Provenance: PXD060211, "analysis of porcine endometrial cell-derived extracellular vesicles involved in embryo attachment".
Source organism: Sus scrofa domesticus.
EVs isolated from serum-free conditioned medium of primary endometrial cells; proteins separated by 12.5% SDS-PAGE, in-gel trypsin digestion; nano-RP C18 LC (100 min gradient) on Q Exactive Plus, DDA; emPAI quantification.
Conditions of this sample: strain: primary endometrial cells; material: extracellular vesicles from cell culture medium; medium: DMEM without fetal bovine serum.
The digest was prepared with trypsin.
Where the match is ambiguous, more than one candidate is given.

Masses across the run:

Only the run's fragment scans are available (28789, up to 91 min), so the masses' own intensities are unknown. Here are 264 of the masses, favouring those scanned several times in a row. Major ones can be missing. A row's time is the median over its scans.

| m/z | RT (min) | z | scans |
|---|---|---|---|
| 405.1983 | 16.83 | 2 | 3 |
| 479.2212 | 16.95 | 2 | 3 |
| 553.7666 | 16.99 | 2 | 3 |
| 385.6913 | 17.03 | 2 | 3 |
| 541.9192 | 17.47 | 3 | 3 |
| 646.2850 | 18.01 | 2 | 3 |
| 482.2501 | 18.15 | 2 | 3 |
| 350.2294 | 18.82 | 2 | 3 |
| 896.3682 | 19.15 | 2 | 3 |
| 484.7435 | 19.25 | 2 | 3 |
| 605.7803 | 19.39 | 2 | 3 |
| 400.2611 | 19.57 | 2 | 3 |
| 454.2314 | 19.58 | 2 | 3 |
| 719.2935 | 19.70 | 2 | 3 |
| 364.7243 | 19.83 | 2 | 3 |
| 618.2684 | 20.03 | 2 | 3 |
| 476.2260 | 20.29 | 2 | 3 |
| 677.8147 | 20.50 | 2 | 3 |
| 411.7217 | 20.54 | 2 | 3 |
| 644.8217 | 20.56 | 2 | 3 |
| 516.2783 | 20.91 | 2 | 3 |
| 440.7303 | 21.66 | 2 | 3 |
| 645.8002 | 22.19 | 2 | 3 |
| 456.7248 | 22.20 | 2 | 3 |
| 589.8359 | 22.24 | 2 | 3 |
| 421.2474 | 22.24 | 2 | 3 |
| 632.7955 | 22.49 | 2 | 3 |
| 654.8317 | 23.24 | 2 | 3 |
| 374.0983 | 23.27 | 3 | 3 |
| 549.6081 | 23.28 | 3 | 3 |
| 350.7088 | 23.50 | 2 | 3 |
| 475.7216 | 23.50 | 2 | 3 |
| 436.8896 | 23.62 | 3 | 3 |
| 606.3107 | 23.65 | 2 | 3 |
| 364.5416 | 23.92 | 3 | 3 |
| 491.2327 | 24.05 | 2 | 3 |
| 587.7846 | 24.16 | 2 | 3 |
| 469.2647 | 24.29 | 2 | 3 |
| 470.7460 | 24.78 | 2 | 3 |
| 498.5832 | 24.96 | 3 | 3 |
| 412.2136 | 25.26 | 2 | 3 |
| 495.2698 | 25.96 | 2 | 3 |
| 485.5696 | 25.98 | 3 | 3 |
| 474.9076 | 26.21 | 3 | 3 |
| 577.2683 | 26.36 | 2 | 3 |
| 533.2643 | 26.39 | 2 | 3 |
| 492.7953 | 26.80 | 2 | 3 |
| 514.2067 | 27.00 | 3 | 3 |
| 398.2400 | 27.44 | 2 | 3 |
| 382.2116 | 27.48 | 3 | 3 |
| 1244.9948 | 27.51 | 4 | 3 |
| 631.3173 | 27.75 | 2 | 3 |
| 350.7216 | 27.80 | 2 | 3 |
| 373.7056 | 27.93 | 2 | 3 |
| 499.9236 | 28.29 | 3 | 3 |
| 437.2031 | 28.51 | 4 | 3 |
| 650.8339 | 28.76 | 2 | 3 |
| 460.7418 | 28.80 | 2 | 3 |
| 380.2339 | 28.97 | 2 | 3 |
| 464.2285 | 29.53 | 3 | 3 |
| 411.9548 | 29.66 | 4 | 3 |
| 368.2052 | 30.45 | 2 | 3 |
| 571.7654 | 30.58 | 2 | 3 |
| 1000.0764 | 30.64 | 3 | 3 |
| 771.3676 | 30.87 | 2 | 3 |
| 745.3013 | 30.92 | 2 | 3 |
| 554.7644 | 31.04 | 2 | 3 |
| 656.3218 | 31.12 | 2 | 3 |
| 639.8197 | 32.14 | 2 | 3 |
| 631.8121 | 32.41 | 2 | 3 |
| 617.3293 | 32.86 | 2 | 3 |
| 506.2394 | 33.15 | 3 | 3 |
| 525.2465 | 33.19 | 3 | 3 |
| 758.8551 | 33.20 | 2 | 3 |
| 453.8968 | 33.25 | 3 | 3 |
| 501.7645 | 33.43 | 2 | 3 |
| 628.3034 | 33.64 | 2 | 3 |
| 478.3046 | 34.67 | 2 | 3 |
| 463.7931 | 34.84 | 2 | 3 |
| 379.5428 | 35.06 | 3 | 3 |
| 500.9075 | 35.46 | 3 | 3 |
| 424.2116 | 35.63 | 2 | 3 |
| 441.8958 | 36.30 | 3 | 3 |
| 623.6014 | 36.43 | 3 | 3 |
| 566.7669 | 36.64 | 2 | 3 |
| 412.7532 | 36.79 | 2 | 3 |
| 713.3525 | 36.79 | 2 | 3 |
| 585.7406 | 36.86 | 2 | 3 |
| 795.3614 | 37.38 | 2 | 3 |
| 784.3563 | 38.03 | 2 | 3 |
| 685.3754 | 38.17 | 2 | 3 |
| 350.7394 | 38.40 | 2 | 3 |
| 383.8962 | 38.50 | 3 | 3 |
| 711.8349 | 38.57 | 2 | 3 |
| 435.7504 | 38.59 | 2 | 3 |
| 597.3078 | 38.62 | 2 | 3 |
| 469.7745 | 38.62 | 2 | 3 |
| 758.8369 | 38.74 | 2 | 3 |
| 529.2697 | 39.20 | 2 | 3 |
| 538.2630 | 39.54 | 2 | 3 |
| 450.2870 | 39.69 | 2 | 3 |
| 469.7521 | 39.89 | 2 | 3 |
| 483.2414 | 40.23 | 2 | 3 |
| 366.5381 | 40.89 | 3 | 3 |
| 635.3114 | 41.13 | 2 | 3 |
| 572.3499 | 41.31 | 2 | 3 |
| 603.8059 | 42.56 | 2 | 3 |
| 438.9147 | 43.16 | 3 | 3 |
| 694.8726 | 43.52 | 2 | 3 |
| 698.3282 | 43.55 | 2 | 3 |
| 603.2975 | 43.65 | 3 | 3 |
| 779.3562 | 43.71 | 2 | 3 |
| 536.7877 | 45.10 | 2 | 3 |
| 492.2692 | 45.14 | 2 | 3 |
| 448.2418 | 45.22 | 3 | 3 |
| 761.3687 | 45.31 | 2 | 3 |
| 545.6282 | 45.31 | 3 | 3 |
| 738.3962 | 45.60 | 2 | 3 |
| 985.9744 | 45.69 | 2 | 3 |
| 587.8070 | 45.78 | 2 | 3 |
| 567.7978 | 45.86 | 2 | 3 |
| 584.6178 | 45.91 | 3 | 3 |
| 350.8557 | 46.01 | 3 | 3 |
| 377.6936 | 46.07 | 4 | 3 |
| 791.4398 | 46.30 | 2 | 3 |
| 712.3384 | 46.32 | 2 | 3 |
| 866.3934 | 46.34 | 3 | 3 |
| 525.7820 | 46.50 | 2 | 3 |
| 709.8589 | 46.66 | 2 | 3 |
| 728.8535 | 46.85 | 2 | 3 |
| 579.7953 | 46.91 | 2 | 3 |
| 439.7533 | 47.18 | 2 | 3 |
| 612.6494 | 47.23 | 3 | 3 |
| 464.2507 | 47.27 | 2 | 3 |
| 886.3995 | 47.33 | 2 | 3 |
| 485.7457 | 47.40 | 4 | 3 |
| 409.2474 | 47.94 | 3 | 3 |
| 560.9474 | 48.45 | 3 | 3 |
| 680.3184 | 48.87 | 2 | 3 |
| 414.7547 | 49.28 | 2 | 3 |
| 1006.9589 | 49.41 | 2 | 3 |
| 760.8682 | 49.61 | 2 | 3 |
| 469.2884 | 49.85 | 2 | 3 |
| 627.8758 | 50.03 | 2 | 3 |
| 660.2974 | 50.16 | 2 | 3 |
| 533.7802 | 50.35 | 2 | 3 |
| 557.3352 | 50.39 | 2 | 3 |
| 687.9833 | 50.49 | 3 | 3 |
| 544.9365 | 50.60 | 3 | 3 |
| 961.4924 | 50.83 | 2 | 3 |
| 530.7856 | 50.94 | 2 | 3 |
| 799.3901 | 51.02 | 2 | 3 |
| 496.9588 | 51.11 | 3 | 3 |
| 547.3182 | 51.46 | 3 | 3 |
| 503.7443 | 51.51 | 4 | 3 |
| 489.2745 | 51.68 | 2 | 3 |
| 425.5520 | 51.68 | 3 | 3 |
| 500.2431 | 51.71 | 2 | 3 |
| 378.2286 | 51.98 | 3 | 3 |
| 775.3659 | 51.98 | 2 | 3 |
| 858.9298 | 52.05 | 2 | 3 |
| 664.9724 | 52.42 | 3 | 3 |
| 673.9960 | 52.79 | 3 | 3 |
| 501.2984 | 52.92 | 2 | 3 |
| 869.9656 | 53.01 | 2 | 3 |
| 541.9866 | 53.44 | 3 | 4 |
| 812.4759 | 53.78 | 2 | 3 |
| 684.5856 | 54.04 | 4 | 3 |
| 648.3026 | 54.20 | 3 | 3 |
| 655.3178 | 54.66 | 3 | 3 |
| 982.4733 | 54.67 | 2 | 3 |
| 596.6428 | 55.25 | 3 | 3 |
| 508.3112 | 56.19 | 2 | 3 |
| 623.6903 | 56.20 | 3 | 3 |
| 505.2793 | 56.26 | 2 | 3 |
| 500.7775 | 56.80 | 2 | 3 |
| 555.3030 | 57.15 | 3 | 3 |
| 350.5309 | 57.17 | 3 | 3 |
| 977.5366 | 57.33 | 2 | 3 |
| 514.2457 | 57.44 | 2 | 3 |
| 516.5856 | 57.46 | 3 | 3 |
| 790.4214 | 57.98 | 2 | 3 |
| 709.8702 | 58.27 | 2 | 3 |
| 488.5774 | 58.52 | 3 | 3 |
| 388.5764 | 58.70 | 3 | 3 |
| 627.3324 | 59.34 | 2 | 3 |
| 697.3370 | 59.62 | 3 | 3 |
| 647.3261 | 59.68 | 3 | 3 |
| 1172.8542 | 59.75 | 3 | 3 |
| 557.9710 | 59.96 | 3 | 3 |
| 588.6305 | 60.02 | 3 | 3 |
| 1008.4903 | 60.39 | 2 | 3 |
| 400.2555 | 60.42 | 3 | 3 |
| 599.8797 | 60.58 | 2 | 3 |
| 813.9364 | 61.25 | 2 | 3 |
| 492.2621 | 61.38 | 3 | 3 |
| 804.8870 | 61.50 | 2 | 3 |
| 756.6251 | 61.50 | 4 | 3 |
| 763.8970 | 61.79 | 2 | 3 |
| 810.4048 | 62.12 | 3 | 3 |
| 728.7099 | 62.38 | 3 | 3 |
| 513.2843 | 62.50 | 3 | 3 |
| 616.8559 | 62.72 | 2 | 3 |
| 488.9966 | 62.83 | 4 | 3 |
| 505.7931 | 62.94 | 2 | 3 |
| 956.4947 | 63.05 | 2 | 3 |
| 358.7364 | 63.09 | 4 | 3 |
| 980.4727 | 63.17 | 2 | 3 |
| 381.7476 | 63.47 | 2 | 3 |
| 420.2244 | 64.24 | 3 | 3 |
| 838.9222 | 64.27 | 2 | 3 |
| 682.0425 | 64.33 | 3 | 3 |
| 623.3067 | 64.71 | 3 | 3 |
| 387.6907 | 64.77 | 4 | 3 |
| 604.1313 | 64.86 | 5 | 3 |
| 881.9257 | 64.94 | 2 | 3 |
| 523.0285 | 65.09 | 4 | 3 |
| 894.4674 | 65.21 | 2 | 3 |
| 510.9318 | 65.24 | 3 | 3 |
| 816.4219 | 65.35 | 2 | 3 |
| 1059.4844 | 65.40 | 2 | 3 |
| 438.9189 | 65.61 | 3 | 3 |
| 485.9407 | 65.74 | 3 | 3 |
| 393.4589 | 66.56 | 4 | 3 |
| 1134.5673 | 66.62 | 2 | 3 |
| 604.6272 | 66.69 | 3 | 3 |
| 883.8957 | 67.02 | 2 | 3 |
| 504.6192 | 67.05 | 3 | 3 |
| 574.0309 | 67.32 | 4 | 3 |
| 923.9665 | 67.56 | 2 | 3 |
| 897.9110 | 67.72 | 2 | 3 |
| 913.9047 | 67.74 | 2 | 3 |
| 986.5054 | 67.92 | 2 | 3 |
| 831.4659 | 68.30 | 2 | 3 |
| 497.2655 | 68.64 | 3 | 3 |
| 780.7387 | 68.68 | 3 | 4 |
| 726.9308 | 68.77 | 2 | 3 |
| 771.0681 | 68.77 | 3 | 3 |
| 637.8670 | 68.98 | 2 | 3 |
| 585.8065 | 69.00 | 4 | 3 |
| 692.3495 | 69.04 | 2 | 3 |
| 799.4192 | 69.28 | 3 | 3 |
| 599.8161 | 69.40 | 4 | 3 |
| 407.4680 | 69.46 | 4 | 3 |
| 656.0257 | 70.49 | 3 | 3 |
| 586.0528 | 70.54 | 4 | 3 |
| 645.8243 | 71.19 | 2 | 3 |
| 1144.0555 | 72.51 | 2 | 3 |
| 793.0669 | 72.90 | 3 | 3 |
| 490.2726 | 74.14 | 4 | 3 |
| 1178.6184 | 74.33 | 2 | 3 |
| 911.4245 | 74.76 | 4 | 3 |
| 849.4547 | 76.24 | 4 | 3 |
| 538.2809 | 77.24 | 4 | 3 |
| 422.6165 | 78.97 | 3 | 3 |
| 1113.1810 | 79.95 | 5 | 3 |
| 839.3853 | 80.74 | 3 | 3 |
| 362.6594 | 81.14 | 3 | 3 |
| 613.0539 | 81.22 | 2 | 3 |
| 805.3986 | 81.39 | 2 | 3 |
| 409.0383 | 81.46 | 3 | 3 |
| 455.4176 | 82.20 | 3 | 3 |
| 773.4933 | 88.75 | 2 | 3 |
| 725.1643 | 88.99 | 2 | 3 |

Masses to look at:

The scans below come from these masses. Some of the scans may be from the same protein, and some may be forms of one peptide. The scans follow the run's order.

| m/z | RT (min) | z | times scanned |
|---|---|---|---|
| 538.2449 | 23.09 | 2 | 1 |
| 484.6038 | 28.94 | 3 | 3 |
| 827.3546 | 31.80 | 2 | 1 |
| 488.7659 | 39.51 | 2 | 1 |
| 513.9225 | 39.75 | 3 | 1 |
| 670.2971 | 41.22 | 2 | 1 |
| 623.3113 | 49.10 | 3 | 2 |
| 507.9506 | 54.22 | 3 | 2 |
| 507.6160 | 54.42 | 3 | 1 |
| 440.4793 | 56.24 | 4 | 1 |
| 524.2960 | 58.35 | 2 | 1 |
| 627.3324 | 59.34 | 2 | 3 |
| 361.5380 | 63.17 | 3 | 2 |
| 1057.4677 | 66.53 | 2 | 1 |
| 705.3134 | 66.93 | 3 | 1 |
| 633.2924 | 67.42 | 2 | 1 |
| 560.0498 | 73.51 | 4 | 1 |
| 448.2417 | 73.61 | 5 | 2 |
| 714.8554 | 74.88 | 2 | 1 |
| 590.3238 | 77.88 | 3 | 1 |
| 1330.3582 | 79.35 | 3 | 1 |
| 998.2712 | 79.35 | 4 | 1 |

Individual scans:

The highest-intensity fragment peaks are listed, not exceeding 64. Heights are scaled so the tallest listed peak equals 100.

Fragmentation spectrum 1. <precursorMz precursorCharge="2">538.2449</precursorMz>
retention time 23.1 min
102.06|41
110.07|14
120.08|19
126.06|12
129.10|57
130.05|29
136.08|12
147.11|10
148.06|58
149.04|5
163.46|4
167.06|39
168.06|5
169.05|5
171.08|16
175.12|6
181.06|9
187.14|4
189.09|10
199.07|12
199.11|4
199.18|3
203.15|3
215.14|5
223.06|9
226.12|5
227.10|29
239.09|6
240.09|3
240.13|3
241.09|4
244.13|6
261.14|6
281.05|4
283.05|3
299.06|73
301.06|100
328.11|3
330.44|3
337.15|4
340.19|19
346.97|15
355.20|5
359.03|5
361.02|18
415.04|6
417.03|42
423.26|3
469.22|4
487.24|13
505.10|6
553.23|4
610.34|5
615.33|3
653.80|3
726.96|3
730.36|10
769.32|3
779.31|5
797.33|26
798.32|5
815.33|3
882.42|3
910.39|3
Proposed sequence: ESEDKPEIE
Estimated probability: 0.99
Source protein: Heat shock protein HSP 90-alpha (HSP90AA1, O02705)
Peak labels: [(102.06, "a1"), (130.05, "y1-H2O"), (148.06, "y1"), (189.09, "a2"), (199.07, "b2-H2O"), (261.14, "y2"), (328.11, "b3-H2O"), (340.19, "int. PEI"), (355.20, "int. KPE"), (469.22, "y4-H2O"), (487.24, "y4"), (615.33, "y5"), (730.36, "y6"), (797.33, "b7-H2O"), (815.33, "b7")]

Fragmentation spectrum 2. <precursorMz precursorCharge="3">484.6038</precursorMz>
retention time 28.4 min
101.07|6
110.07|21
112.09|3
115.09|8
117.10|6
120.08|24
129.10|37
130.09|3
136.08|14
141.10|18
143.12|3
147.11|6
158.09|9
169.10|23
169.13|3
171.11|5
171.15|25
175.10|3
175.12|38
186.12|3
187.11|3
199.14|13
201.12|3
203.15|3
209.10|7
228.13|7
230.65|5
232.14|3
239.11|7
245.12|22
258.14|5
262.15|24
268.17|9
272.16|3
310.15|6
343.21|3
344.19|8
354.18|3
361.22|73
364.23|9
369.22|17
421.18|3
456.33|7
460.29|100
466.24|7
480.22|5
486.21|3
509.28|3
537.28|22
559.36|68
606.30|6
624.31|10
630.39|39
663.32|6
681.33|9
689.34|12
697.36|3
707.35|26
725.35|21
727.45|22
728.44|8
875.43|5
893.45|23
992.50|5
Proposed sequence: VQTHASTPAVVVSR
Estimated probability: 0.99
Source protein: Transmembrane protease serine 2 (TMPRSS2, A0A8D1IEY6)
Peak labels: [(101.07, "imm(Q)"), (110.07, "imm(H)"), (112.09, "imm(R-NH3)"), (141.10, "int. PA-CO"), (143.12, "int. AV-CO"), (158.09, "y1-NH3"), (169.10, "int. PA"), (171.11, "int. AV"), (171.15, "int. VV-CO"), (175.12, "y1"), (187.11, "int. VS"), (199.14, "int. VV"), (209.10, "int. HA"), (228.13, "b2"), (230.65, "y4^2"), (239.11, "int. TH"), (245.12, "y2-NH3"), (262.15, "y2"), (268.17, "int. PAV"), (310.15, "int. THA"), (343.21, "y3-H2O"), (344.19, "y3-NH3"), (354.18, "b7-H2O^2"), (361.22, "y3"), (364.23, "y7^2"), (460.29, "y4"), (466.24, "b4"), (509.28, "a5"), (537.28, "b5"), (559.36, "y5"), (606.30, "b6-H2O"), (624.31, "b6"), (630.39, "y6"), (697.36, "a7"), (707.35, "b7-H2O"), (725.35, "b7"), (727.45, "y7"), (875.43, "b9-H2O"), (893.45, "b9")]

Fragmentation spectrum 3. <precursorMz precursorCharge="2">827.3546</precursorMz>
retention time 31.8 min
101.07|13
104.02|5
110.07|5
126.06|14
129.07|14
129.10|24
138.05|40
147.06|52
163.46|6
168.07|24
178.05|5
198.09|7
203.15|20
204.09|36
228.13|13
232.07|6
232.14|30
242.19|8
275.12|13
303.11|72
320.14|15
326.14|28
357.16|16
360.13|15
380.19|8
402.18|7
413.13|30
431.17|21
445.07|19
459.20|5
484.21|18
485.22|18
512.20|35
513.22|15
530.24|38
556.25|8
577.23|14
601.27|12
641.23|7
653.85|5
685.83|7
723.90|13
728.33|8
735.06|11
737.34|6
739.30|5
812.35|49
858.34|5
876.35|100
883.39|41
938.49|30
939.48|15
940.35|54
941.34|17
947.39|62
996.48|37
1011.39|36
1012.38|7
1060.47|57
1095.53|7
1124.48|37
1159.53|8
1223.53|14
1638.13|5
Proposed sequence: AGC[+71.0371]QVIAPSDM[+15.9949]M[+15.9949]DGR
Estimated probability: 0.90
Source protein: Delta-aminolevulinic acid dehydratase (A0A4X1V2V7)
Peak labels: [(101.07, "a2"), (129.07, "b2"), (232.14, "y2"), (275.12, "a3"), (303.11, "b3"), (360.13, "int. GC[+71.0371]Q"), (402.18, "int. C[+71.0371]QV"), (431.17, "b4"), (459.20, "int. GC[+71.0371]QV"), (513.22, "b5-NH3"), (530.24, "b5"), (641.23, "y5"), (876.35, "y8-CH4SO"), (940.35, "y8"), (947.39, "y9-CH4SO"), (1011.39, "y9"), (1060.47, "y10-CH4SO"), (1124.48, "y10"), (1223.53, "y11")]

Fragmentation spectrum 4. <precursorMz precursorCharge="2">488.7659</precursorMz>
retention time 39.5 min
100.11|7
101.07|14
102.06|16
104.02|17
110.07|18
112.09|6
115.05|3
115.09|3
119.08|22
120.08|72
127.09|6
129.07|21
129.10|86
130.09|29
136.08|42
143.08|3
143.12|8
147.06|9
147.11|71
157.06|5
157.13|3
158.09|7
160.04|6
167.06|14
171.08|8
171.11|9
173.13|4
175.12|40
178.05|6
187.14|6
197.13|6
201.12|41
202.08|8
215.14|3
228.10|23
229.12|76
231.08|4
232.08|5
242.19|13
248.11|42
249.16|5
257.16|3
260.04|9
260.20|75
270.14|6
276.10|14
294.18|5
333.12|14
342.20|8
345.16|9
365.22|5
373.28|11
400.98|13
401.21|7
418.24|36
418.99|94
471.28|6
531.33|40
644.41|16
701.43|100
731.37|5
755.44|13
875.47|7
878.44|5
Proposed sequence: TC[+71.0371]GLIGSVR
Estimated probability: 0.90
Source protein: GDP-mannose 4,6 dehydratase (GMDS, A0A8D1E2F4)
Peak labels: [(112.09, "imm(R-NH3)"), (158.09, "y1-NH3"), (175.12, "y1"), (248.11, "a2"), (257.16, "y2-NH3"), (276.10, "b2"), (333.12, "b3"), (345.16, "int. C[+71.0371]GL"), (401.21, "y4-NH3"), (418.24, "y4"), (531.33, "y5"), (644.41, "y6"), (701.43, "y7"), (875.47, "y8")]

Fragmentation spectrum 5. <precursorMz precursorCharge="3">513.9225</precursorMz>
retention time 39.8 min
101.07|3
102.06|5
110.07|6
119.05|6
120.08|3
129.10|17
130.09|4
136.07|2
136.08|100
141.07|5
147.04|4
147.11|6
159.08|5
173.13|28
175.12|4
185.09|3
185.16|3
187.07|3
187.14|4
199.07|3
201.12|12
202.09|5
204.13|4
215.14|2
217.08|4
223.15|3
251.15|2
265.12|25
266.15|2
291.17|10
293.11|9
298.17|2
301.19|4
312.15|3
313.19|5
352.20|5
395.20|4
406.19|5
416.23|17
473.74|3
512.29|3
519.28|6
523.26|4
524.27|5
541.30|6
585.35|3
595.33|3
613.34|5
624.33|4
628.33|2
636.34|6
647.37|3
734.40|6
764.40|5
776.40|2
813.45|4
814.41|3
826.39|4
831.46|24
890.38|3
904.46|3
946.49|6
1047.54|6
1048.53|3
Proposed sequence: YESLTDPSKLDSGK
Estimated probability: 0.99
Source protein: Heat shock protein HSP 90-alpha (HSP90AA1, O02705)
Peak labels: [(102.06, "imm(E)"), (129.10, "y1-H2O"), (130.09, "y1-NH3"), (136.08, "imm(Y)"), (147.11, "y1"), (173.13, "int. SL-CO"), (185.09, "int. PS"), (187.14, "int. LT-CO"), (199.07, "int. ES-H2O"), (201.12, "int. SL"), (204.13, "y2"), (215.14, "int. LT"), (217.08, "int. ES"), (265.12, "a2"), (291.17, "y3"), (293.11, "b2"), (313.19, "int. PSK"), (406.19, "y4"), (416.23, "y8^2"), (473.74, "y9^2"), (519.28, "y5"), (524.27, "y10^2"), (541.30, "int. PSKLD"), (624.33, "y12^2"), (628.33, "int. PSKLDS"), (647.37, "y6"), (734.40, "y7"), (813.45, "y8-H2O"), (831.46, "y8"), (946.49, "y9"), (1047.54, "y10")]
Probable second peptide in the scan: RINQTYQLQYGR, charge 3, m/z 513.94; its peaks: y1 175.12, y3 395.20, b4 512.29, y4 523.26, b5 613.34, y5 636.34, y6 764.40, b7 904.46

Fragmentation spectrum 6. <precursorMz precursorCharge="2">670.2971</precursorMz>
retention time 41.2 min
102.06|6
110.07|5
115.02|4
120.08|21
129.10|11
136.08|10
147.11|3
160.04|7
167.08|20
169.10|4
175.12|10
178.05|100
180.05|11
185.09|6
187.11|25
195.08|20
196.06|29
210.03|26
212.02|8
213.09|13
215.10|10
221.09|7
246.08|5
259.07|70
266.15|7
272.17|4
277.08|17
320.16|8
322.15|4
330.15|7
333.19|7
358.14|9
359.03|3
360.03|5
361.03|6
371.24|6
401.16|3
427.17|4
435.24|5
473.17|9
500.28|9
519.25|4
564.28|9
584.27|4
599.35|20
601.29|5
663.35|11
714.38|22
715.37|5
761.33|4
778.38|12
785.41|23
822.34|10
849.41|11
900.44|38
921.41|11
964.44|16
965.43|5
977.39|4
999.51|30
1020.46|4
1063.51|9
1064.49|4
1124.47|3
Proposed sequence: EM[Oxidation]VDADVELM[Oxidation]R
Estimated probability: 0.99
Source protein: GDP-mannose 4,6 dehydratase (GMDS, A0A8D1E2F4)
Peak labels: [(102.06, "a1"), (175.12, "y1"), (213.09, "b2-CH4SO"), (259.07, "b2-H2O"), (277.08, "b2"), (322.15, "y2"), (358.14, "b3-H2O"), (371.24, "y3-CH4SO"), (401.16, "int. VDAD"), (435.24, "y3"), (473.17, "b4-H2O"), (500.28, "y4-CH4SO"), (564.28, "y4"), (599.35, "y5-CH4SO"), (663.35, "y5"), (714.38, "y6-CH4SO"), (778.38, "y6"), (785.41, "y7-CH4SO"), (849.41, "y7"), (900.44, "y8-CH4SO"), (964.44, "y8"), (999.51, "y9-CH4SO"), (1063.51, "y9")]

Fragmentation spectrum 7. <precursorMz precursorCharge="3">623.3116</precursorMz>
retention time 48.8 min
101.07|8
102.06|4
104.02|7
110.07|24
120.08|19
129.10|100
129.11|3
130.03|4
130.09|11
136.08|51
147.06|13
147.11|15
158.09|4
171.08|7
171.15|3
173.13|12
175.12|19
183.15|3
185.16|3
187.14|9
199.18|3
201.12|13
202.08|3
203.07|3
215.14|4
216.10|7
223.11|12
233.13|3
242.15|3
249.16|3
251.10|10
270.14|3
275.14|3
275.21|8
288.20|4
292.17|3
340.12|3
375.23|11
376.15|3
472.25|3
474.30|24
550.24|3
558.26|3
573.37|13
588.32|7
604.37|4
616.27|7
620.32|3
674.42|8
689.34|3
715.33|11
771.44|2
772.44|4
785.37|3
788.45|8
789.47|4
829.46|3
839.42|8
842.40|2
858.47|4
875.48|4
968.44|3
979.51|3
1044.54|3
Proposed sequence: LYHSDVC[+71.0371]TSNTVVSLR selected as M+3
Estimated probability: 0.90
Source protein: Transmembrane protease serine 2 (TMPRSS2, A0A8D1IEY6)
Peak labels: [(110.07, "imm(H)"), (129.11, "imm(R)"), (136.08, "imm(Y)"), (158.09, "y1-NH3"), (175.12, "y1"), (249.16, "a2"), (288.20, "y2"), (340.12, "int. HSD"), (375.23, "y3"), (474.30, "y4"), (573.37, "y5"), (616.27, "b5"), (674.42, "y6"), (715.33, "b6"), (771.44, "y7-NH3"), (788.45, "y7"), (858.47, "y8-NH3"), (875.48, "y8")]

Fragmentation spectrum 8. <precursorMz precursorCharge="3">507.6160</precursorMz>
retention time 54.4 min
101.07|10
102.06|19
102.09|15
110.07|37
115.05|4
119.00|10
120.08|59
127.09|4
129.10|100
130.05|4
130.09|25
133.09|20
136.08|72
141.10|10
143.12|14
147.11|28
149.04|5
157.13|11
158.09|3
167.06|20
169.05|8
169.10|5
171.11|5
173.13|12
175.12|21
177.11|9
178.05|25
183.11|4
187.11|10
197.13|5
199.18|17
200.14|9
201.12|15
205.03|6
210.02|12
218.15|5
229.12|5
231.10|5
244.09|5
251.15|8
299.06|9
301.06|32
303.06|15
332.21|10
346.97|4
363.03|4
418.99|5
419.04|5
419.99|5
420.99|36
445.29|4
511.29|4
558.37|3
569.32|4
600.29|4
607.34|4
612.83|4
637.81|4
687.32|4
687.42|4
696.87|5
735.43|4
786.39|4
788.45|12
Proposed sequence: KGGEVESVKEFLAK
Estimated probability: 0.99
Source protein: a variant or close relative of cAMP-dependent protein kinase catalytic subunit beta (PRKACB, P05383)
Peak labels: [(102.06, "imm(E)"), (120.08, "imm(F)"), (129.10, "y1-H2O"), (130.09, "y1-NH3"), (147.11, "y1"), (169.10, "b2-NH3"), (200.14, "y2-H2O"), (201.12, "y2-NH3"), (218.15, "y2"), (600.29, "b6"), (607.34, "y5"), (687.32, "b7"), (696.87, "y13^2"), (735.43, "y6"), (786.39, "b8")]

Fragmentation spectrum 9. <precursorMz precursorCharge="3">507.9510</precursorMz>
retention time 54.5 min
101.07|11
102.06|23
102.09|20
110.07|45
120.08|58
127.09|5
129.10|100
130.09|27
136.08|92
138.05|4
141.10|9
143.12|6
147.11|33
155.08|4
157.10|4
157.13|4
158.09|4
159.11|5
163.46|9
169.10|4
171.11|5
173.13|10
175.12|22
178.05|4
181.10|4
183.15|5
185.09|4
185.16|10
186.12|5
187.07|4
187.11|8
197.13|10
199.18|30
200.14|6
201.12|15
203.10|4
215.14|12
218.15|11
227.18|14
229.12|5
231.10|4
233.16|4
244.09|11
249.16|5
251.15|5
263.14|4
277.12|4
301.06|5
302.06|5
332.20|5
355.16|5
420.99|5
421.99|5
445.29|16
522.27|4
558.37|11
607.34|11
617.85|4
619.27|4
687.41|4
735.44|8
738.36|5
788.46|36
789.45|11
Proposed sequence: KGGEVESVKEFLAK selected as M+1
Estimated probability: 0.85
Source protein: a variant or close relative of cAMP-dependent protein kinase catalytic subunit beta (PRKACB, P05383)
Peak labels: [(102.06, "imm(E)"), (120.08, "imm(F)"), (129.10, "y1-H2O"), (130.09, "y1-NH3"), (147.11, "y1"), (169.10, "b2-NH3"), (186.12, "b2"), (200.14, "y2-H2O"), (201.12, "y2-NH3"), (218.15, "y2"), (244.09, "int. GGE"), (355.16, "b4-NH3"), (522.27, "b10^2"), (607.34, "y5"), (735.44, "y6")]

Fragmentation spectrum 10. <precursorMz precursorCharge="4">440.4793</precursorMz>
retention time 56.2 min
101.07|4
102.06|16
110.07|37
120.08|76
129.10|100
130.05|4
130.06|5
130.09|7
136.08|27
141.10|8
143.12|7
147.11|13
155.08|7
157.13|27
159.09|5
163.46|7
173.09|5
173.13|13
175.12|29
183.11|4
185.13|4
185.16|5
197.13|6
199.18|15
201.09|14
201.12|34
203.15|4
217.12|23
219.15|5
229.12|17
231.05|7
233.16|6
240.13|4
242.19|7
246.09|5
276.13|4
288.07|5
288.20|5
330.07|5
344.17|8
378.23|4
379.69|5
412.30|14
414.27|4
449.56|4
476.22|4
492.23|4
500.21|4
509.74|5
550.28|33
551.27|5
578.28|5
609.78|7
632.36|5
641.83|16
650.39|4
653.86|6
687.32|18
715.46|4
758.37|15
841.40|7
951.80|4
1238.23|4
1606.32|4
Proposed sequence: VEAIKEALM[Oxidation]AHGFGNR
Estimated probability: 0.99
Source protein: Delta-aminolevulinic acid dehydratase (A0A4X1V2V7)
Peak labels: [(102.06, "imm(E)"), (110.07, "imm(H)"), (120.08, "imm(F)"), (175.12, "y1"), (201.12, "a2"), (229.12, "b2"), (344.17, "y6^2"), (379.69, "y7^2"), (449.56, "y12^3"), (476.22, "y4-NH3"), (509.74, "y9^2"), (550.28, "y5"), (609.78, "y11^2"), (687.32, "y6"), (758.37, "y7"), (841.40, "y8-CH4SO")]

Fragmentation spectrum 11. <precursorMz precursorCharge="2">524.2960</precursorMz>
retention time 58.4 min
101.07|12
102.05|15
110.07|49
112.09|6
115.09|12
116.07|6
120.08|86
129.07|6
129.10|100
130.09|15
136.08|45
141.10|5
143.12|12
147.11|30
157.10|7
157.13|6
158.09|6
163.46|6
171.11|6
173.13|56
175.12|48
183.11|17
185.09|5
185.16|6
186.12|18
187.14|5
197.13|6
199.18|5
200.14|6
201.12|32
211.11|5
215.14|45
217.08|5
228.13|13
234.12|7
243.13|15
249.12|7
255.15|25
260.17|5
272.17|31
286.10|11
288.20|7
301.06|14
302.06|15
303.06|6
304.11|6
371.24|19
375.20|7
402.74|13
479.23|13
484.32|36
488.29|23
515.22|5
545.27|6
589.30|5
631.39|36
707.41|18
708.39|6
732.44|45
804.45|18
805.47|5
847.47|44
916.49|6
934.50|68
Proposed sequence: ISDTFLVPR
Estimated probability: 0.99
Source protein: Ig-like domain-containing protein (A0A4X1V9E0)
Peak labels: [(112.09, "imm(R-NH3)"), (120.08, "imm(F)"), (158.09, "y1-NH3"), (173.13, "a2"), (175.12, "y1"), (183.11, "b2-H2O"), (197.13, "int. VP"), (201.12, "b2"), (217.08, "int. DT"), (249.12, "int. TF"), (255.15, "y2-NH3"), (272.17, "y2"), (286.10, "int. SDT-H2O"), (304.11, "int. SDT"), (371.24, "y3"), (484.32, "y4"), (631.39, "y5"), (732.44, "y6"), (847.47, "y7"), (916.49, "y8-H2O"), (934.50, "y8")]

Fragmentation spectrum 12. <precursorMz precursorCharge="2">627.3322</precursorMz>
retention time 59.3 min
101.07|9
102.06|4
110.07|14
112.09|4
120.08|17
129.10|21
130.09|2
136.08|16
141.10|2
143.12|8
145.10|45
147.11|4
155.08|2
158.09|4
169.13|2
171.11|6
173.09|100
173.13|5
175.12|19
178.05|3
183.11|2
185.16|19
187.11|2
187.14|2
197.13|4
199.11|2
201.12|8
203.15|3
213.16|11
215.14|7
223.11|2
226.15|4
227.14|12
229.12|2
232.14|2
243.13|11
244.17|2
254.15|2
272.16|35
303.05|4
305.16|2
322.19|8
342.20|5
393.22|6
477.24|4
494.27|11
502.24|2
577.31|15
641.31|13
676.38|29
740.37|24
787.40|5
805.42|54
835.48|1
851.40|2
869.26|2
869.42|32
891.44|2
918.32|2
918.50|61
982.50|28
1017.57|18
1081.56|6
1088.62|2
Proposed sequence: TAVLEVM[Oxidation]TAFR
Estimated probability: 0.99
Source protein: Delta-aminolevulinic acid dehydratase (A0A4X1V2V7)
Peak labels: [(102.06, "imm(E)"), (112.09, "imm(R-NH3)"), (120.08, "imm(F)"), (143.12, "int. AV-CO"), (145.10, "a2"), (155.08, "b2-H2O"), (158.09, "y1-NH3"), (171.11, "int. AV"), (173.09, "b2"), (175.12, "y1"), (185.16, "int. VL-CO"), (201.12, "int. EV-CO"), (213.16, "int. VL"), (215.14, "int. LE-CO"), (229.12, "int. EV"), (243.13, "int. LE"), (244.17, "a3"), (254.15, "b3-H2O"), (272.16, "b3"), (305.16, "y2-NH3"), (322.19, "y2"), (342.20, "int. VLE"), (393.22, "y3"), (477.24, "y4-NH3"), (494.27, "y4"), (577.31, "y5-CH4SO"), (641.31, "y5"), (676.38, "y6-CH4SO"), (740.37, "y6"), (805.42, "y7-CH4SO"), (851.40, "y7-H2O"), (869.42, "y7"), (918.50, "y8-CH4SO"), (982.50, "y8"), (1017.57, "y9-CH4SO")]

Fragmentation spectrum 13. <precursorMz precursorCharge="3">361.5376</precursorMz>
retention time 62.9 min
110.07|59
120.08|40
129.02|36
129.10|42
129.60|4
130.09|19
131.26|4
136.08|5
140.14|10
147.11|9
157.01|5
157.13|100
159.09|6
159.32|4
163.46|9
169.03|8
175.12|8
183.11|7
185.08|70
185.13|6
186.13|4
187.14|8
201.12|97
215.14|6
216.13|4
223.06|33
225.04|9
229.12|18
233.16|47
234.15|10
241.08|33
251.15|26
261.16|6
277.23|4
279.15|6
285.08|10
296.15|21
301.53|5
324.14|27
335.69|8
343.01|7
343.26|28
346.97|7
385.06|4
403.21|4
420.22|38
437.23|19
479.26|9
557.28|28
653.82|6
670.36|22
Proposed sequence: AIDLLHWSK
Estimated probability: 0.99
Source protein: N-acetyllactosaminide beta-1,6-N-acetylglucosaminyl-transferase isoform C (A0A480L1P5)
Peak labels: [(110.07, "imm(H)"), (129.10, "y1-H2O"), (130.09, "y1-NH3"), (147.11, "y1"), (157.13, "a2"), (159.09, "imm(W)"), (185.13, "b2"), (216.13, "y2-H2O"), (234.15, "y2"), (279.15, "y4^2"), (335.69, "y5^2"), (420.22, "y3"), (437.23, "int. LHW"), (479.26, "int. DLLH"), (557.28, "y4"), (670.36, "y5")]

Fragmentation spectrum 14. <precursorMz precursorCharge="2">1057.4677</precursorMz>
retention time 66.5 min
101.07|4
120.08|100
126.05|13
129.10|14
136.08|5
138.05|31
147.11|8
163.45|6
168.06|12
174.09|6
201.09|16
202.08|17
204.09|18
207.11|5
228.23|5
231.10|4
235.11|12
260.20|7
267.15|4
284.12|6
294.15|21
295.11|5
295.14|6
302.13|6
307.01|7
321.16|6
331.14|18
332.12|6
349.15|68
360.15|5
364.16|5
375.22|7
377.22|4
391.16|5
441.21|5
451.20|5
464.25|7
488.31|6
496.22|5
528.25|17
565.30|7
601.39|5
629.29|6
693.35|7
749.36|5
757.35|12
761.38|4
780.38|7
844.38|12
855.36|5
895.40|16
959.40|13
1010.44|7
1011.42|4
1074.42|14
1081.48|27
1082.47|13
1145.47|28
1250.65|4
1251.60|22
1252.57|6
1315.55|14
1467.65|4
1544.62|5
Proposed sequence: NSFFSSQGIADDSGATSFM[Oxidation]K selected as M+1
Estimated probability: 0.99
Source protein: Transmembrane protease serine 2 (TMPRSS2, A0A8D1IEY6)
Peak labels: [(101.07, "imm(Q)"), (120.08, "imm(F)"), (129.10, "y1-H2O"), (147.11, "y1"), (174.09, "a2"), (202.08, "b2"), (207.11, "int. SF-CO"), (235.11, "int. SF"), (267.15, "int. FF-CO"), (294.15, "y2"), (295.14, "int. FF"), (321.16, "a3"), (331.14, "b3-H2O"), (332.12, "b3-NH3"), (349.15, "b3"), (360.15, "int. SSQG"), (377.22, "y3-CH4SO"), (441.21, "y3"), (464.25, "y4-CH4SO"), (496.22, "b4"), (528.25, "y4"), (565.30, "y5-CH4SO"), (629.29, "y5"), (693.35, "y7-CH4SO"), (757.35, "y7"), (844.38, "y8"), (855.36, "b8"), (959.40, "y9"), (1010.44, "y10-CH4SO"), (1145.47, "y11")]

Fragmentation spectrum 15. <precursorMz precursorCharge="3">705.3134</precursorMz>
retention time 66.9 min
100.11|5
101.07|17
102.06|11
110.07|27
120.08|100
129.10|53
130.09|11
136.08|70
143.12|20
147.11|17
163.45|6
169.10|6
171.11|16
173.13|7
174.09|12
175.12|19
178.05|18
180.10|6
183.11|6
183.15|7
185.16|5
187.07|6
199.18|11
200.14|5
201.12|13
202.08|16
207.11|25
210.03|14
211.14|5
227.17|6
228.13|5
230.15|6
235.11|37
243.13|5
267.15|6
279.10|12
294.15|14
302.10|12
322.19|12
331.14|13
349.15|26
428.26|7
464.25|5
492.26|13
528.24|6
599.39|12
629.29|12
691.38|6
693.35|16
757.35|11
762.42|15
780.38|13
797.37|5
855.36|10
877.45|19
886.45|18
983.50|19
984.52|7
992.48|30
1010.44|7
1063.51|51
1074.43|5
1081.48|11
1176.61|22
Proposed sequence: NSFFSSQGIADDSGATSFM[Oxidation]K selected as M+1
Estimated probability: 0.90
Source protein: Transmembrane protease serine 2 (TMPRSS2, A0A8D1IEY6)
Peak labels: [(101.07, "imm(Q)"), (120.08, "imm(F)"), (129.10, "y1-H2O"), (130.09, "y1-NH3"), (147.11, "y1"), (174.09, "a2"), (202.08, "b2"), (230.15, "y2-CH4SO"), (294.15, "y2"), (302.10, "int. ADD"), (331.14, "b3-H2O"), (349.15, "b3"), (464.25, "y4-CH4SO"), (528.24, "y4"), (629.29, "y5"), (757.35, "y7"), (855.36, "b8"), (1010.44, "y10-CH4SO"), (1074.43, "y10"), (1081.48, "y11-CH4SO")]

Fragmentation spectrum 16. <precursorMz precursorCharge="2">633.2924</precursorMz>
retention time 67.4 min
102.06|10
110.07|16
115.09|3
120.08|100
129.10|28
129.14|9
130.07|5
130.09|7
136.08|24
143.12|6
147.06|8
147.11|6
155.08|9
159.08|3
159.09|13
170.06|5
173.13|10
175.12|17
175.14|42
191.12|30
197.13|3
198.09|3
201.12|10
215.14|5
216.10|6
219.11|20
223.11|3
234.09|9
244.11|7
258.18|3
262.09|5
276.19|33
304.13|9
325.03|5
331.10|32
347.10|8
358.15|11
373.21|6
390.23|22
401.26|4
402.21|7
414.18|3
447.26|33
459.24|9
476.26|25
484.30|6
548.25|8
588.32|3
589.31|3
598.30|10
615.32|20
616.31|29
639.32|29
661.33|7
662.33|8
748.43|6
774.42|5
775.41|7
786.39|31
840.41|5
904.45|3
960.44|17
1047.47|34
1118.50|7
Proposed sequence: FASC[+71.0371]FYGPFR
Estimated probability: 0.90
Source protein: Delta-aminolevulinic acid dehydratase (A0A4X1V2V7)
Peak labels: [(120.08, "imm(F)"), (136.08, "imm(Y)"), (155.08, "int. GP"), (175.12, "y1"), (191.12, "a2"), (219.11, "b2"), (234.09, "int. SC[+71.0371]-CO"), (262.09, "int. SC[+71.0371]"), (402.21, "y3-NH3"), (459.24, "y4-NH3"), (476.26, "y4"), (639.32, "y5"), (786.39, "y6"), (960.44, "y7"), (1047.47, "y8"), (1118.50, "y9")]

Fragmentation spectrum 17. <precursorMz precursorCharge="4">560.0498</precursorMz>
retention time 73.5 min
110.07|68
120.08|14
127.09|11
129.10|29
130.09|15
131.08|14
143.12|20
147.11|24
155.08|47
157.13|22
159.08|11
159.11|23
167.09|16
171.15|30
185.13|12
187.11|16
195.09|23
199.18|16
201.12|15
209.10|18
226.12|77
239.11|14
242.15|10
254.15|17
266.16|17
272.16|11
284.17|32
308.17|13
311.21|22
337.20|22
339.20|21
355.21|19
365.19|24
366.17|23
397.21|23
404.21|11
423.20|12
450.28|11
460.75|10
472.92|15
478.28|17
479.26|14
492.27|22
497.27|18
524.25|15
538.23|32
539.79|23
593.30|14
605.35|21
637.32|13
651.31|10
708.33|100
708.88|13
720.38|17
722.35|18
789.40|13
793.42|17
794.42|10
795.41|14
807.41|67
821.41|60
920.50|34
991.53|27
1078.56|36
Proposed sequence: AVGHLDDLPGALSALSDLHAHK
Estimated probability: 0.99
Source protein: Hemoglobin subunit alpha (HBA, P01965) (or a close relative)
Peak labels: [(110.07, "imm(H)"), (127.09, "int. PG-CO"), (129.10, "y1-H2O"), (130.09, "y1-NH3"), (131.08, "int. SA-CO"), (143.12, "a2"), (147.11, "y1"), (155.08, "int. PG"), (157.13, "int. AL-CO"), (159.08, "int. SA"), (167.09, "int. GH-CO"), (185.13, "int. AL"), (195.09, "int. GH"), (201.12, "int. LS"), (209.10, "int. HA"), (226.12, "int. PGA"), (242.15, "int. GAL"), (254.15, "int. ALS-H2O"), (266.16, "y2-H2O"), (272.16, "int. ALS"), (284.17, "y2"), (308.17, "int. GHL"), (337.20, "y3-H2O"), (339.20, "int. LPGA"), (355.21, "y3"), (365.19, "b4"), (366.17, "int. HLD"), (404.21, "y7^2"), (423.20, "int. GHLD"), (450.28, "a5"), (460.75, "y8^2"), (472.92, "y14^3"), (478.28, "b5"), (492.27, "y4"), (497.27, "int. PGALSA"), (539.79, "y10^2"), (593.30, "b6"), (605.35, "y5"), (708.33, "b7"), (708.88, "y14^2"), (720.38, "y6"), (789.40, "y7-H2O"), (793.42, "a8"), (807.41, "y7"), (821.41, "b8"), (920.50, "y8"), (991.53, "y9"), (1078.56, "y10")]

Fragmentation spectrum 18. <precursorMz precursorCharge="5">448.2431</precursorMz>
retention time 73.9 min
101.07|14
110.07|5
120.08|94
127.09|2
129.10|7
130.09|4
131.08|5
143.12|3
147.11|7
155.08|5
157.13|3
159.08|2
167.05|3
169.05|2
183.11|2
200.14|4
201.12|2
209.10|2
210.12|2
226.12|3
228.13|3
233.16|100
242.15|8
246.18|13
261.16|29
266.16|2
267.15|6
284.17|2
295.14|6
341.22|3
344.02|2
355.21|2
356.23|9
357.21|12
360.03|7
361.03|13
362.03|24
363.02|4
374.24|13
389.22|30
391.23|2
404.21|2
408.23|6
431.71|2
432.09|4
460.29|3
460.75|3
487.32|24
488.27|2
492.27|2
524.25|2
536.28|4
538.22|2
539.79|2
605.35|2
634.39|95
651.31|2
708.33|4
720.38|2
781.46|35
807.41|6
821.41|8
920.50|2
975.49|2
Same neutral mass as scan 17, at another charge and at about the same time. The peaks in common include that scan's y4, y5, y6, y7, y7^2, y8, y8^2 and y10^2.
Proposed sequence: AVGHLDDLPGALSALSDLHAHK
Estimated probability: 0.90
Source protein: Hemoglobin subunit alpha (HBA, P01965) (or a close relative)
Peak labels: [(110.07, "imm(H)"), (129.10, "y1-H2O"), (130.09, "y1-NH3"), (143.12, "a2"), (147.11, "y1"), (200.14, "a3"), (210.12, "b3-H2O"), (228.13, "b3"), (266.16, "y2-H2O"), (284.17, "y2"), (355.21, "y3"), (404.21, "y7^2"), (460.75, "y8^2"), (492.27, "y4"), (539.79, "y10^2"), (605.35, "y5"), (708.33, "b7"), (720.38, "y6"), (807.41, "y7"), (821.41, "b8"), (920.50, "y8"), (975.49, "b10")]

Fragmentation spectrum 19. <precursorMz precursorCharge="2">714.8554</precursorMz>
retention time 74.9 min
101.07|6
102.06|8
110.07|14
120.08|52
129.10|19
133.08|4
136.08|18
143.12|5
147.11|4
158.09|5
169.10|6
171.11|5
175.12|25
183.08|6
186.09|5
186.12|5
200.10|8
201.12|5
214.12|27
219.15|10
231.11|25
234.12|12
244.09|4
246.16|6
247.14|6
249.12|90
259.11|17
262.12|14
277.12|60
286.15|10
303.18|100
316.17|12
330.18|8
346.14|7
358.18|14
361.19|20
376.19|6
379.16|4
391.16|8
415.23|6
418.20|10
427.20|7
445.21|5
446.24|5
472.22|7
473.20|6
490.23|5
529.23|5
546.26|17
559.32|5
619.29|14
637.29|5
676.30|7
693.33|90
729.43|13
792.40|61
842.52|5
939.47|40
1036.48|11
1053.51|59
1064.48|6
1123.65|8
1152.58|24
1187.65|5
Proposed sequence: EFVNFVFQDQR
Estimated probability: 0.90
Source protein: N-acetyllactosaminide beta-1,6-N-acetylglucosaminyl-transferase isoform C (A0A480L1P5)
Peak labels: [(101.07, "imm(Q)"), (102.06, "a1"), (120.08, "imm(F)"), (158.09, "y1-NH3"), (175.12, "y1"), (186.12, "int. VN-CO"), (214.12, "int. VN"), (219.15, "int. FV-CO"), (234.12, "int. NF-CO"), (244.09, "int. QD"), (247.14, "int. FV"), (249.12, "a2"), (259.11, "b2-H2O"), (262.12, "int. NF"), (277.12, "b2"), (286.15, "y2-NH3"), (303.18, "y2"), (358.18, "b3-H2O"), (361.19, "int. FVN"), (376.19, "b3"), (391.16, "int. FQD"), (418.20, "y3"), (472.22, "b4-H2O"), (473.20, "b4-NH3"), (490.23, "b4"), (529.23, "y4-NH3"), (546.26, "y4"), (619.29, "b5-H2O"), (637.29, "b5"), (676.30, "y5-NH3"), (693.33, "y5"), (792.40, "y6"), (939.47, "y7"), (1036.48, "y8-NH3"), (1053.51, "y8"), (1152.58, "y9")]

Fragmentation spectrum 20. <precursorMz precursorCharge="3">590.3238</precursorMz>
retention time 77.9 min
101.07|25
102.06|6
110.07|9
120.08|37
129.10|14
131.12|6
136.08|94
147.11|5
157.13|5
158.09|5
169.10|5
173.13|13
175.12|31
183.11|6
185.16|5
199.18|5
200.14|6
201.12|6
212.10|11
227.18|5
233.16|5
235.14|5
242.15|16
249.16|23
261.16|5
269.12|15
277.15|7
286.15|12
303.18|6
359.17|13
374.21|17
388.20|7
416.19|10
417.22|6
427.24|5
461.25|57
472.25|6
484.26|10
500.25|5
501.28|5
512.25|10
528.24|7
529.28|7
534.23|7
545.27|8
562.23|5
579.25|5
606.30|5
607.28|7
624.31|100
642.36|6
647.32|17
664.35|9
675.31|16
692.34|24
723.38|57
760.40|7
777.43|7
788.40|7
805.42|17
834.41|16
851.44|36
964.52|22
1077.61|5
Proposed sequence: LYGPNFILQVYSAQR
Estimated probability: 0.90
Source protein: Transmembrane protease serine 2 (TMPRSS2, A0A8D1IEY6)
Peak labels: [(101.07, "imm(Q)"), (120.08, "imm(F)"), (136.08, "imm(Y)"), (158.09, "y1-NH3"), (175.12, "y1"), (199.18, "int. IL-CO"), (212.10, "int. PN"), (227.18, "int. IL"), (233.16, "int. FI-CO"), (242.15, "int. LQ"), (249.16, "a2"), (261.16, "int. FI"), (269.12, "int. GPN"), (277.15, "b2"), (286.15, "y2-NH3"), (303.18, "y2"), (359.17, "int. PNF"), (374.21, "y3"), (416.19, "int. GPNF"), (417.22, "y7-H2O^2"), (461.25, "y4"), (472.25, "int. PNFI"), (528.24, "b5-NH3"), (545.27, "b5"), (606.30, "y5-H2O"), (607.28, "y5-NH3"), (624.31, "y5"), (664.35, "a6"), (675.31, "b6-NH3"), (692.34, "b6"), (723.38, "y6"), (777.43, "a7"), (788.40, "b7-NH3"), (805.42, "b7"), (834.41, "y7-NH3"), (851.44, "y7"), (964.52, "y8"), (1077.61, "y9")]

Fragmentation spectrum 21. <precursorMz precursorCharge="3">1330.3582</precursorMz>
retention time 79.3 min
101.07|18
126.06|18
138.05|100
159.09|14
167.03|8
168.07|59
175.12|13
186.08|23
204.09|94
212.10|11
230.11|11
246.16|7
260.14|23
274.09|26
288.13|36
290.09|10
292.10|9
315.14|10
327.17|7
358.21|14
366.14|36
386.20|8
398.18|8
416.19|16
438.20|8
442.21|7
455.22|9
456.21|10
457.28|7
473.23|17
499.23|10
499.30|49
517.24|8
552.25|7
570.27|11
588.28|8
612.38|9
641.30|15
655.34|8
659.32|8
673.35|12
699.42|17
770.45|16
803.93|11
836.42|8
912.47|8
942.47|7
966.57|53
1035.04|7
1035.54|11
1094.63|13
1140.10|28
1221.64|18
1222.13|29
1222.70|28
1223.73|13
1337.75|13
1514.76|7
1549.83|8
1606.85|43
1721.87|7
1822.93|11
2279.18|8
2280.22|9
Proposed sequence: TWQTAATSLSASNLIYPIFVTDGPDDKQPVASLPGVAR selected as M+2
Estimated probability: 0.75
Other possibilities: TWQTAATSLSASN[Deamidated]LIYPIFVTDGPDDKQPVASLPGVAR selected as M+1 0.25
The 1 Da shift has two readings: isotope or deamidation.
Source protein: Delta-aminolevulinic acid dehydratase (A0A4X1V2V7)
Peak labels, taking the likeliest candidate: [(101.07, "imm(Q)"), (159.09, "imm(W)"), (175.12, "y1"), (212.10, "int. QT-H2O"), (230.11, "int. QT"), (246.16, "y2"), (260.14, "a2"), (288.13, "b2"), (315.14, "int. WQ"), (358.21, "int. PIF"), (386.20, "int. ASNL"), (398.18, "b3-H2O"), (416.19, "b3"), (456.21, "int. PDDK"), (457.28, "int. PIFV"), (499.23, "b4-H2O"), (499.30, "y5"), (517.24, "b4"), (570.27, "b5-H2O"), (588.28, "b5"), (612.38, "y6"), (641.30, "b6-H2O"), (659.32, "b6"), (673.35, "int. PIFVTD"), (699.42, "y7"), (770.45, "y8"), (803.93, "y16^2"), (942.47, "b9-H2O"), (966.57, "y10"), (1035.04, "y20^2"), (1035.54, "y20^2+i"), (1094.63, "y11"), (1140.10, "y22^2"), (1221.64, "y23^2"), (1337.75, "y13"), (1549.83, "y15"), (1606.85, "y16"), (1721.87, "y17"), (1822.93, "y18"), (2279.18, "y22")]

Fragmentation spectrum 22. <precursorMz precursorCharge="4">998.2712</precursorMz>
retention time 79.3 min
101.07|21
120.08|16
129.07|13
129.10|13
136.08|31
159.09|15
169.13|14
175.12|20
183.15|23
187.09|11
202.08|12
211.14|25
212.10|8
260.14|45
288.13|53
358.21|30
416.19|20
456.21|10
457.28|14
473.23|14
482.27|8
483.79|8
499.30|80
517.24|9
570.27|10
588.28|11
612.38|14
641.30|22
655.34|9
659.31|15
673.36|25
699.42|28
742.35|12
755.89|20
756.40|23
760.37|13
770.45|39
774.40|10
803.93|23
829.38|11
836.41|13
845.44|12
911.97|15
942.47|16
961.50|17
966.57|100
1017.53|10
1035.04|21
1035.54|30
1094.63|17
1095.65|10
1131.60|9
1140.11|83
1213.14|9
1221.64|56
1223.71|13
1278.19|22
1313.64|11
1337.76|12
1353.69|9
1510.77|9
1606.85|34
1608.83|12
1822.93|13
Proposed sequence: TWQTAATSLSASNLIYPIFVTDGPDDKQPVASLPGVAR selected as M+3
Estimated probability: 0.90
Other possibilities: TWQTAATSLSASN[Deamidated]LIYPIFVTDGPDDKQPVASLPGVAR selected as M+2 0.10
The 1 Da shift has two readings: isotope or deamidation.
Source protein: Delta-aminolevulinic acid dehydratase (A0A4X1V2V7)
Peak labels, taking the likeliest candidate: [(101.07, "imm(Q)"), (120.08, "imm(F)"), (136.08, "imm(Y)"), (159.09, "imm(W)"), (175.12, "y1"), (183.15, "int. PI-CO"), (202.08, "int. SN"), (211.14, "int. PI"), (260.14, "a2"), (288.13, "b2"), (358.21, "int. PIF"), (416.19, "b3"), (456.21, "int. PDDK"), (457.28, "int. PIFV"), (482.27, "y5-NH3"), (483.79, "y10^2"), (499.30, "y5"), (517.24, "b4"), (570.27, "b5-H2O"), (588.28, "b5"), (612.38, "y6"), (641.30, "b6-H2O"), (659.31, "b6"), (673.36, "int. PIFVTD"), (699.42, "y7"), (742.35, "b7-H2O"), (760.37, "b7"), (770.45, "y8"), (803.93, "y16^2"), (829.38, "b8-H2O"), (911.97, "y18^2"), (942.47, "b9-H2O"), (961.50, "y19^2"), (966.57, "y10"), (1035.04, "y20^2"), (1035.54, "y20^2+i"), (1094.63, "y11"), (1131.60, "y22-NH3^2"), (1140.11, "y22^2"), (1213.14, "y23-NH3^2"), (1221.64, "y23^2"), (1278.19, "y24^2"), (1337.76, "y13"), (1606.85, "y16"), (1822.93, "y18")]

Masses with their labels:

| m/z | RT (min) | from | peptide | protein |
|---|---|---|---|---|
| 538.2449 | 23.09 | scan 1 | ESEDKPEIE | HSP90AA1 |
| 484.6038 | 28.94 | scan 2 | VQTHASTPAVVVSR | TMPRSS2 |
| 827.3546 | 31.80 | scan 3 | AGC[+71.0371]QVIAPSDM[+15.9949]M[+15.9949]DGR | Delta-aminolevulinic acid dehydratase (A0A4X1V2V7) |
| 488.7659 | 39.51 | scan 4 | TC[+71.0371]GLIGSVR | GMDS |
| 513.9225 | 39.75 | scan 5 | YESLTDPSKLDSGK | HSP90AA1 |
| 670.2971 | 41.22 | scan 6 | EM[Oxidation]VDADVELM[Oxidation]R | GMDS |
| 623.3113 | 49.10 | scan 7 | LYHSDVC[+71.0371]TSNTVVSLR selected as M+3 | TMPRSS2 |
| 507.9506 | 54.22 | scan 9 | KGGEVESVKEFLAK selected as M+1 | a variant or close relative of PRKACB |
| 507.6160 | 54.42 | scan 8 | KGGEVESVKEFLAK | a variant or close relative of PRKACB |
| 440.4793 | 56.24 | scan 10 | VEAIKEALM[Oxidation]AHGFGNR | Delta-aminolevulinic acid dehydratase (A0A4X1V2V7) |
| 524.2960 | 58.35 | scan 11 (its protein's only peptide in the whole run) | ISDTFLVPR | Ig-like domain-containing protein (A0A4X1V9E0) (rests on one peptide) |
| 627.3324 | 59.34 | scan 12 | TAVLEVM[Oxidation]TAFR | Delta-aminolevulinic acid dehydratase (A0A4X1V2V7) |
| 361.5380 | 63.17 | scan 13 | AIDLLHWSK | N-acetyllactosaminide beta-1,6-N-acetylglucosaminyl-transferase isoform C (A0A480L1P5) |
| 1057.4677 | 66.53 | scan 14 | NSFFSSQGIADDSGATSFM[Oxidation]K selected as M+1 | TMPRSS2 |
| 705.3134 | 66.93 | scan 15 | NSFFSSQGIADDSGATSFM[Oxidation]K selected as M+1 | TMPRSS2 |
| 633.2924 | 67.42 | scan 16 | FASC[+71.0371]FYGPFR | Delta-aminolevulinic acid dehydratase (A0A4X1V2V7) |
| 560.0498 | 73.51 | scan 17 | AVGHLDDLPGALSALSDLHAHK | HBA (or a close relative) |
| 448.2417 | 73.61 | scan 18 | AVGHLDDLPGALSALSDLHAHK | HBA (or a close relative) |
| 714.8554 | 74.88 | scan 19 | EFVNFVFQDQR | N-acetyllactosaminide beta-1,6-N-acetylglucosaminyl-transferase isoform C (A0A480L1P5) |
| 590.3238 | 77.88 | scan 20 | LYGPNFILQVYSAQR | TMPRSS2 |
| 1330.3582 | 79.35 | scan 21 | TWQTAATSLSASNLIYPIFVTDGPDDKQPVASLPGVAR selected as M+2 (uncertain) | Delta-aminolevulinic acid dehydratase (A0A4X1V2V7) |
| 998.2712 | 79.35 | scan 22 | TWQTAATSLSASNLIYPIFVTDGPDDKQPVASLPGVAR selected as M+3 | Delta-aminolevulinic acid dehydratase (A0A4X1V2V7) |

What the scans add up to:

- Scans 1 and 5: 2 peptides of Heat shock protein HSP 90-alpha (HSP90AA1, O02705). These scans cover residues 61-74 and 251-259 of its 733 residues.
- Scans 2, 7, 14, 15 and 20: 4 peptides of Transmembrane protease serine 2 (TMPRSS2, A0A8D1IEY6). These scans cover residues 165-178, 263-277, 304-323 and 337-352 of its 605 residues.
- Scans 3, 10, 12, 16, 21 and 22: 5 peptides of Delta-aminolevulinic acid dehydratase (A0A4X1V2V7). These scans cover residues 18-55, 160-190, 200-209 and 298-308 of its 329 residues.
- Scans 4 and 6: 2 peptides of GDP-mannose 4,6 dehydratase (GMDS, A0A8D1E2F4). These scans cover residues 137-145 and 353-363 of its 368 residues.
- Scans 13 and 19: 2 peptides of N-acetyllactosaminide beta-1,6-N-acetylglucosaminyl-transferase isoform C (A0A480L1P5). These scans cover residues 272-291 of its 402 residues.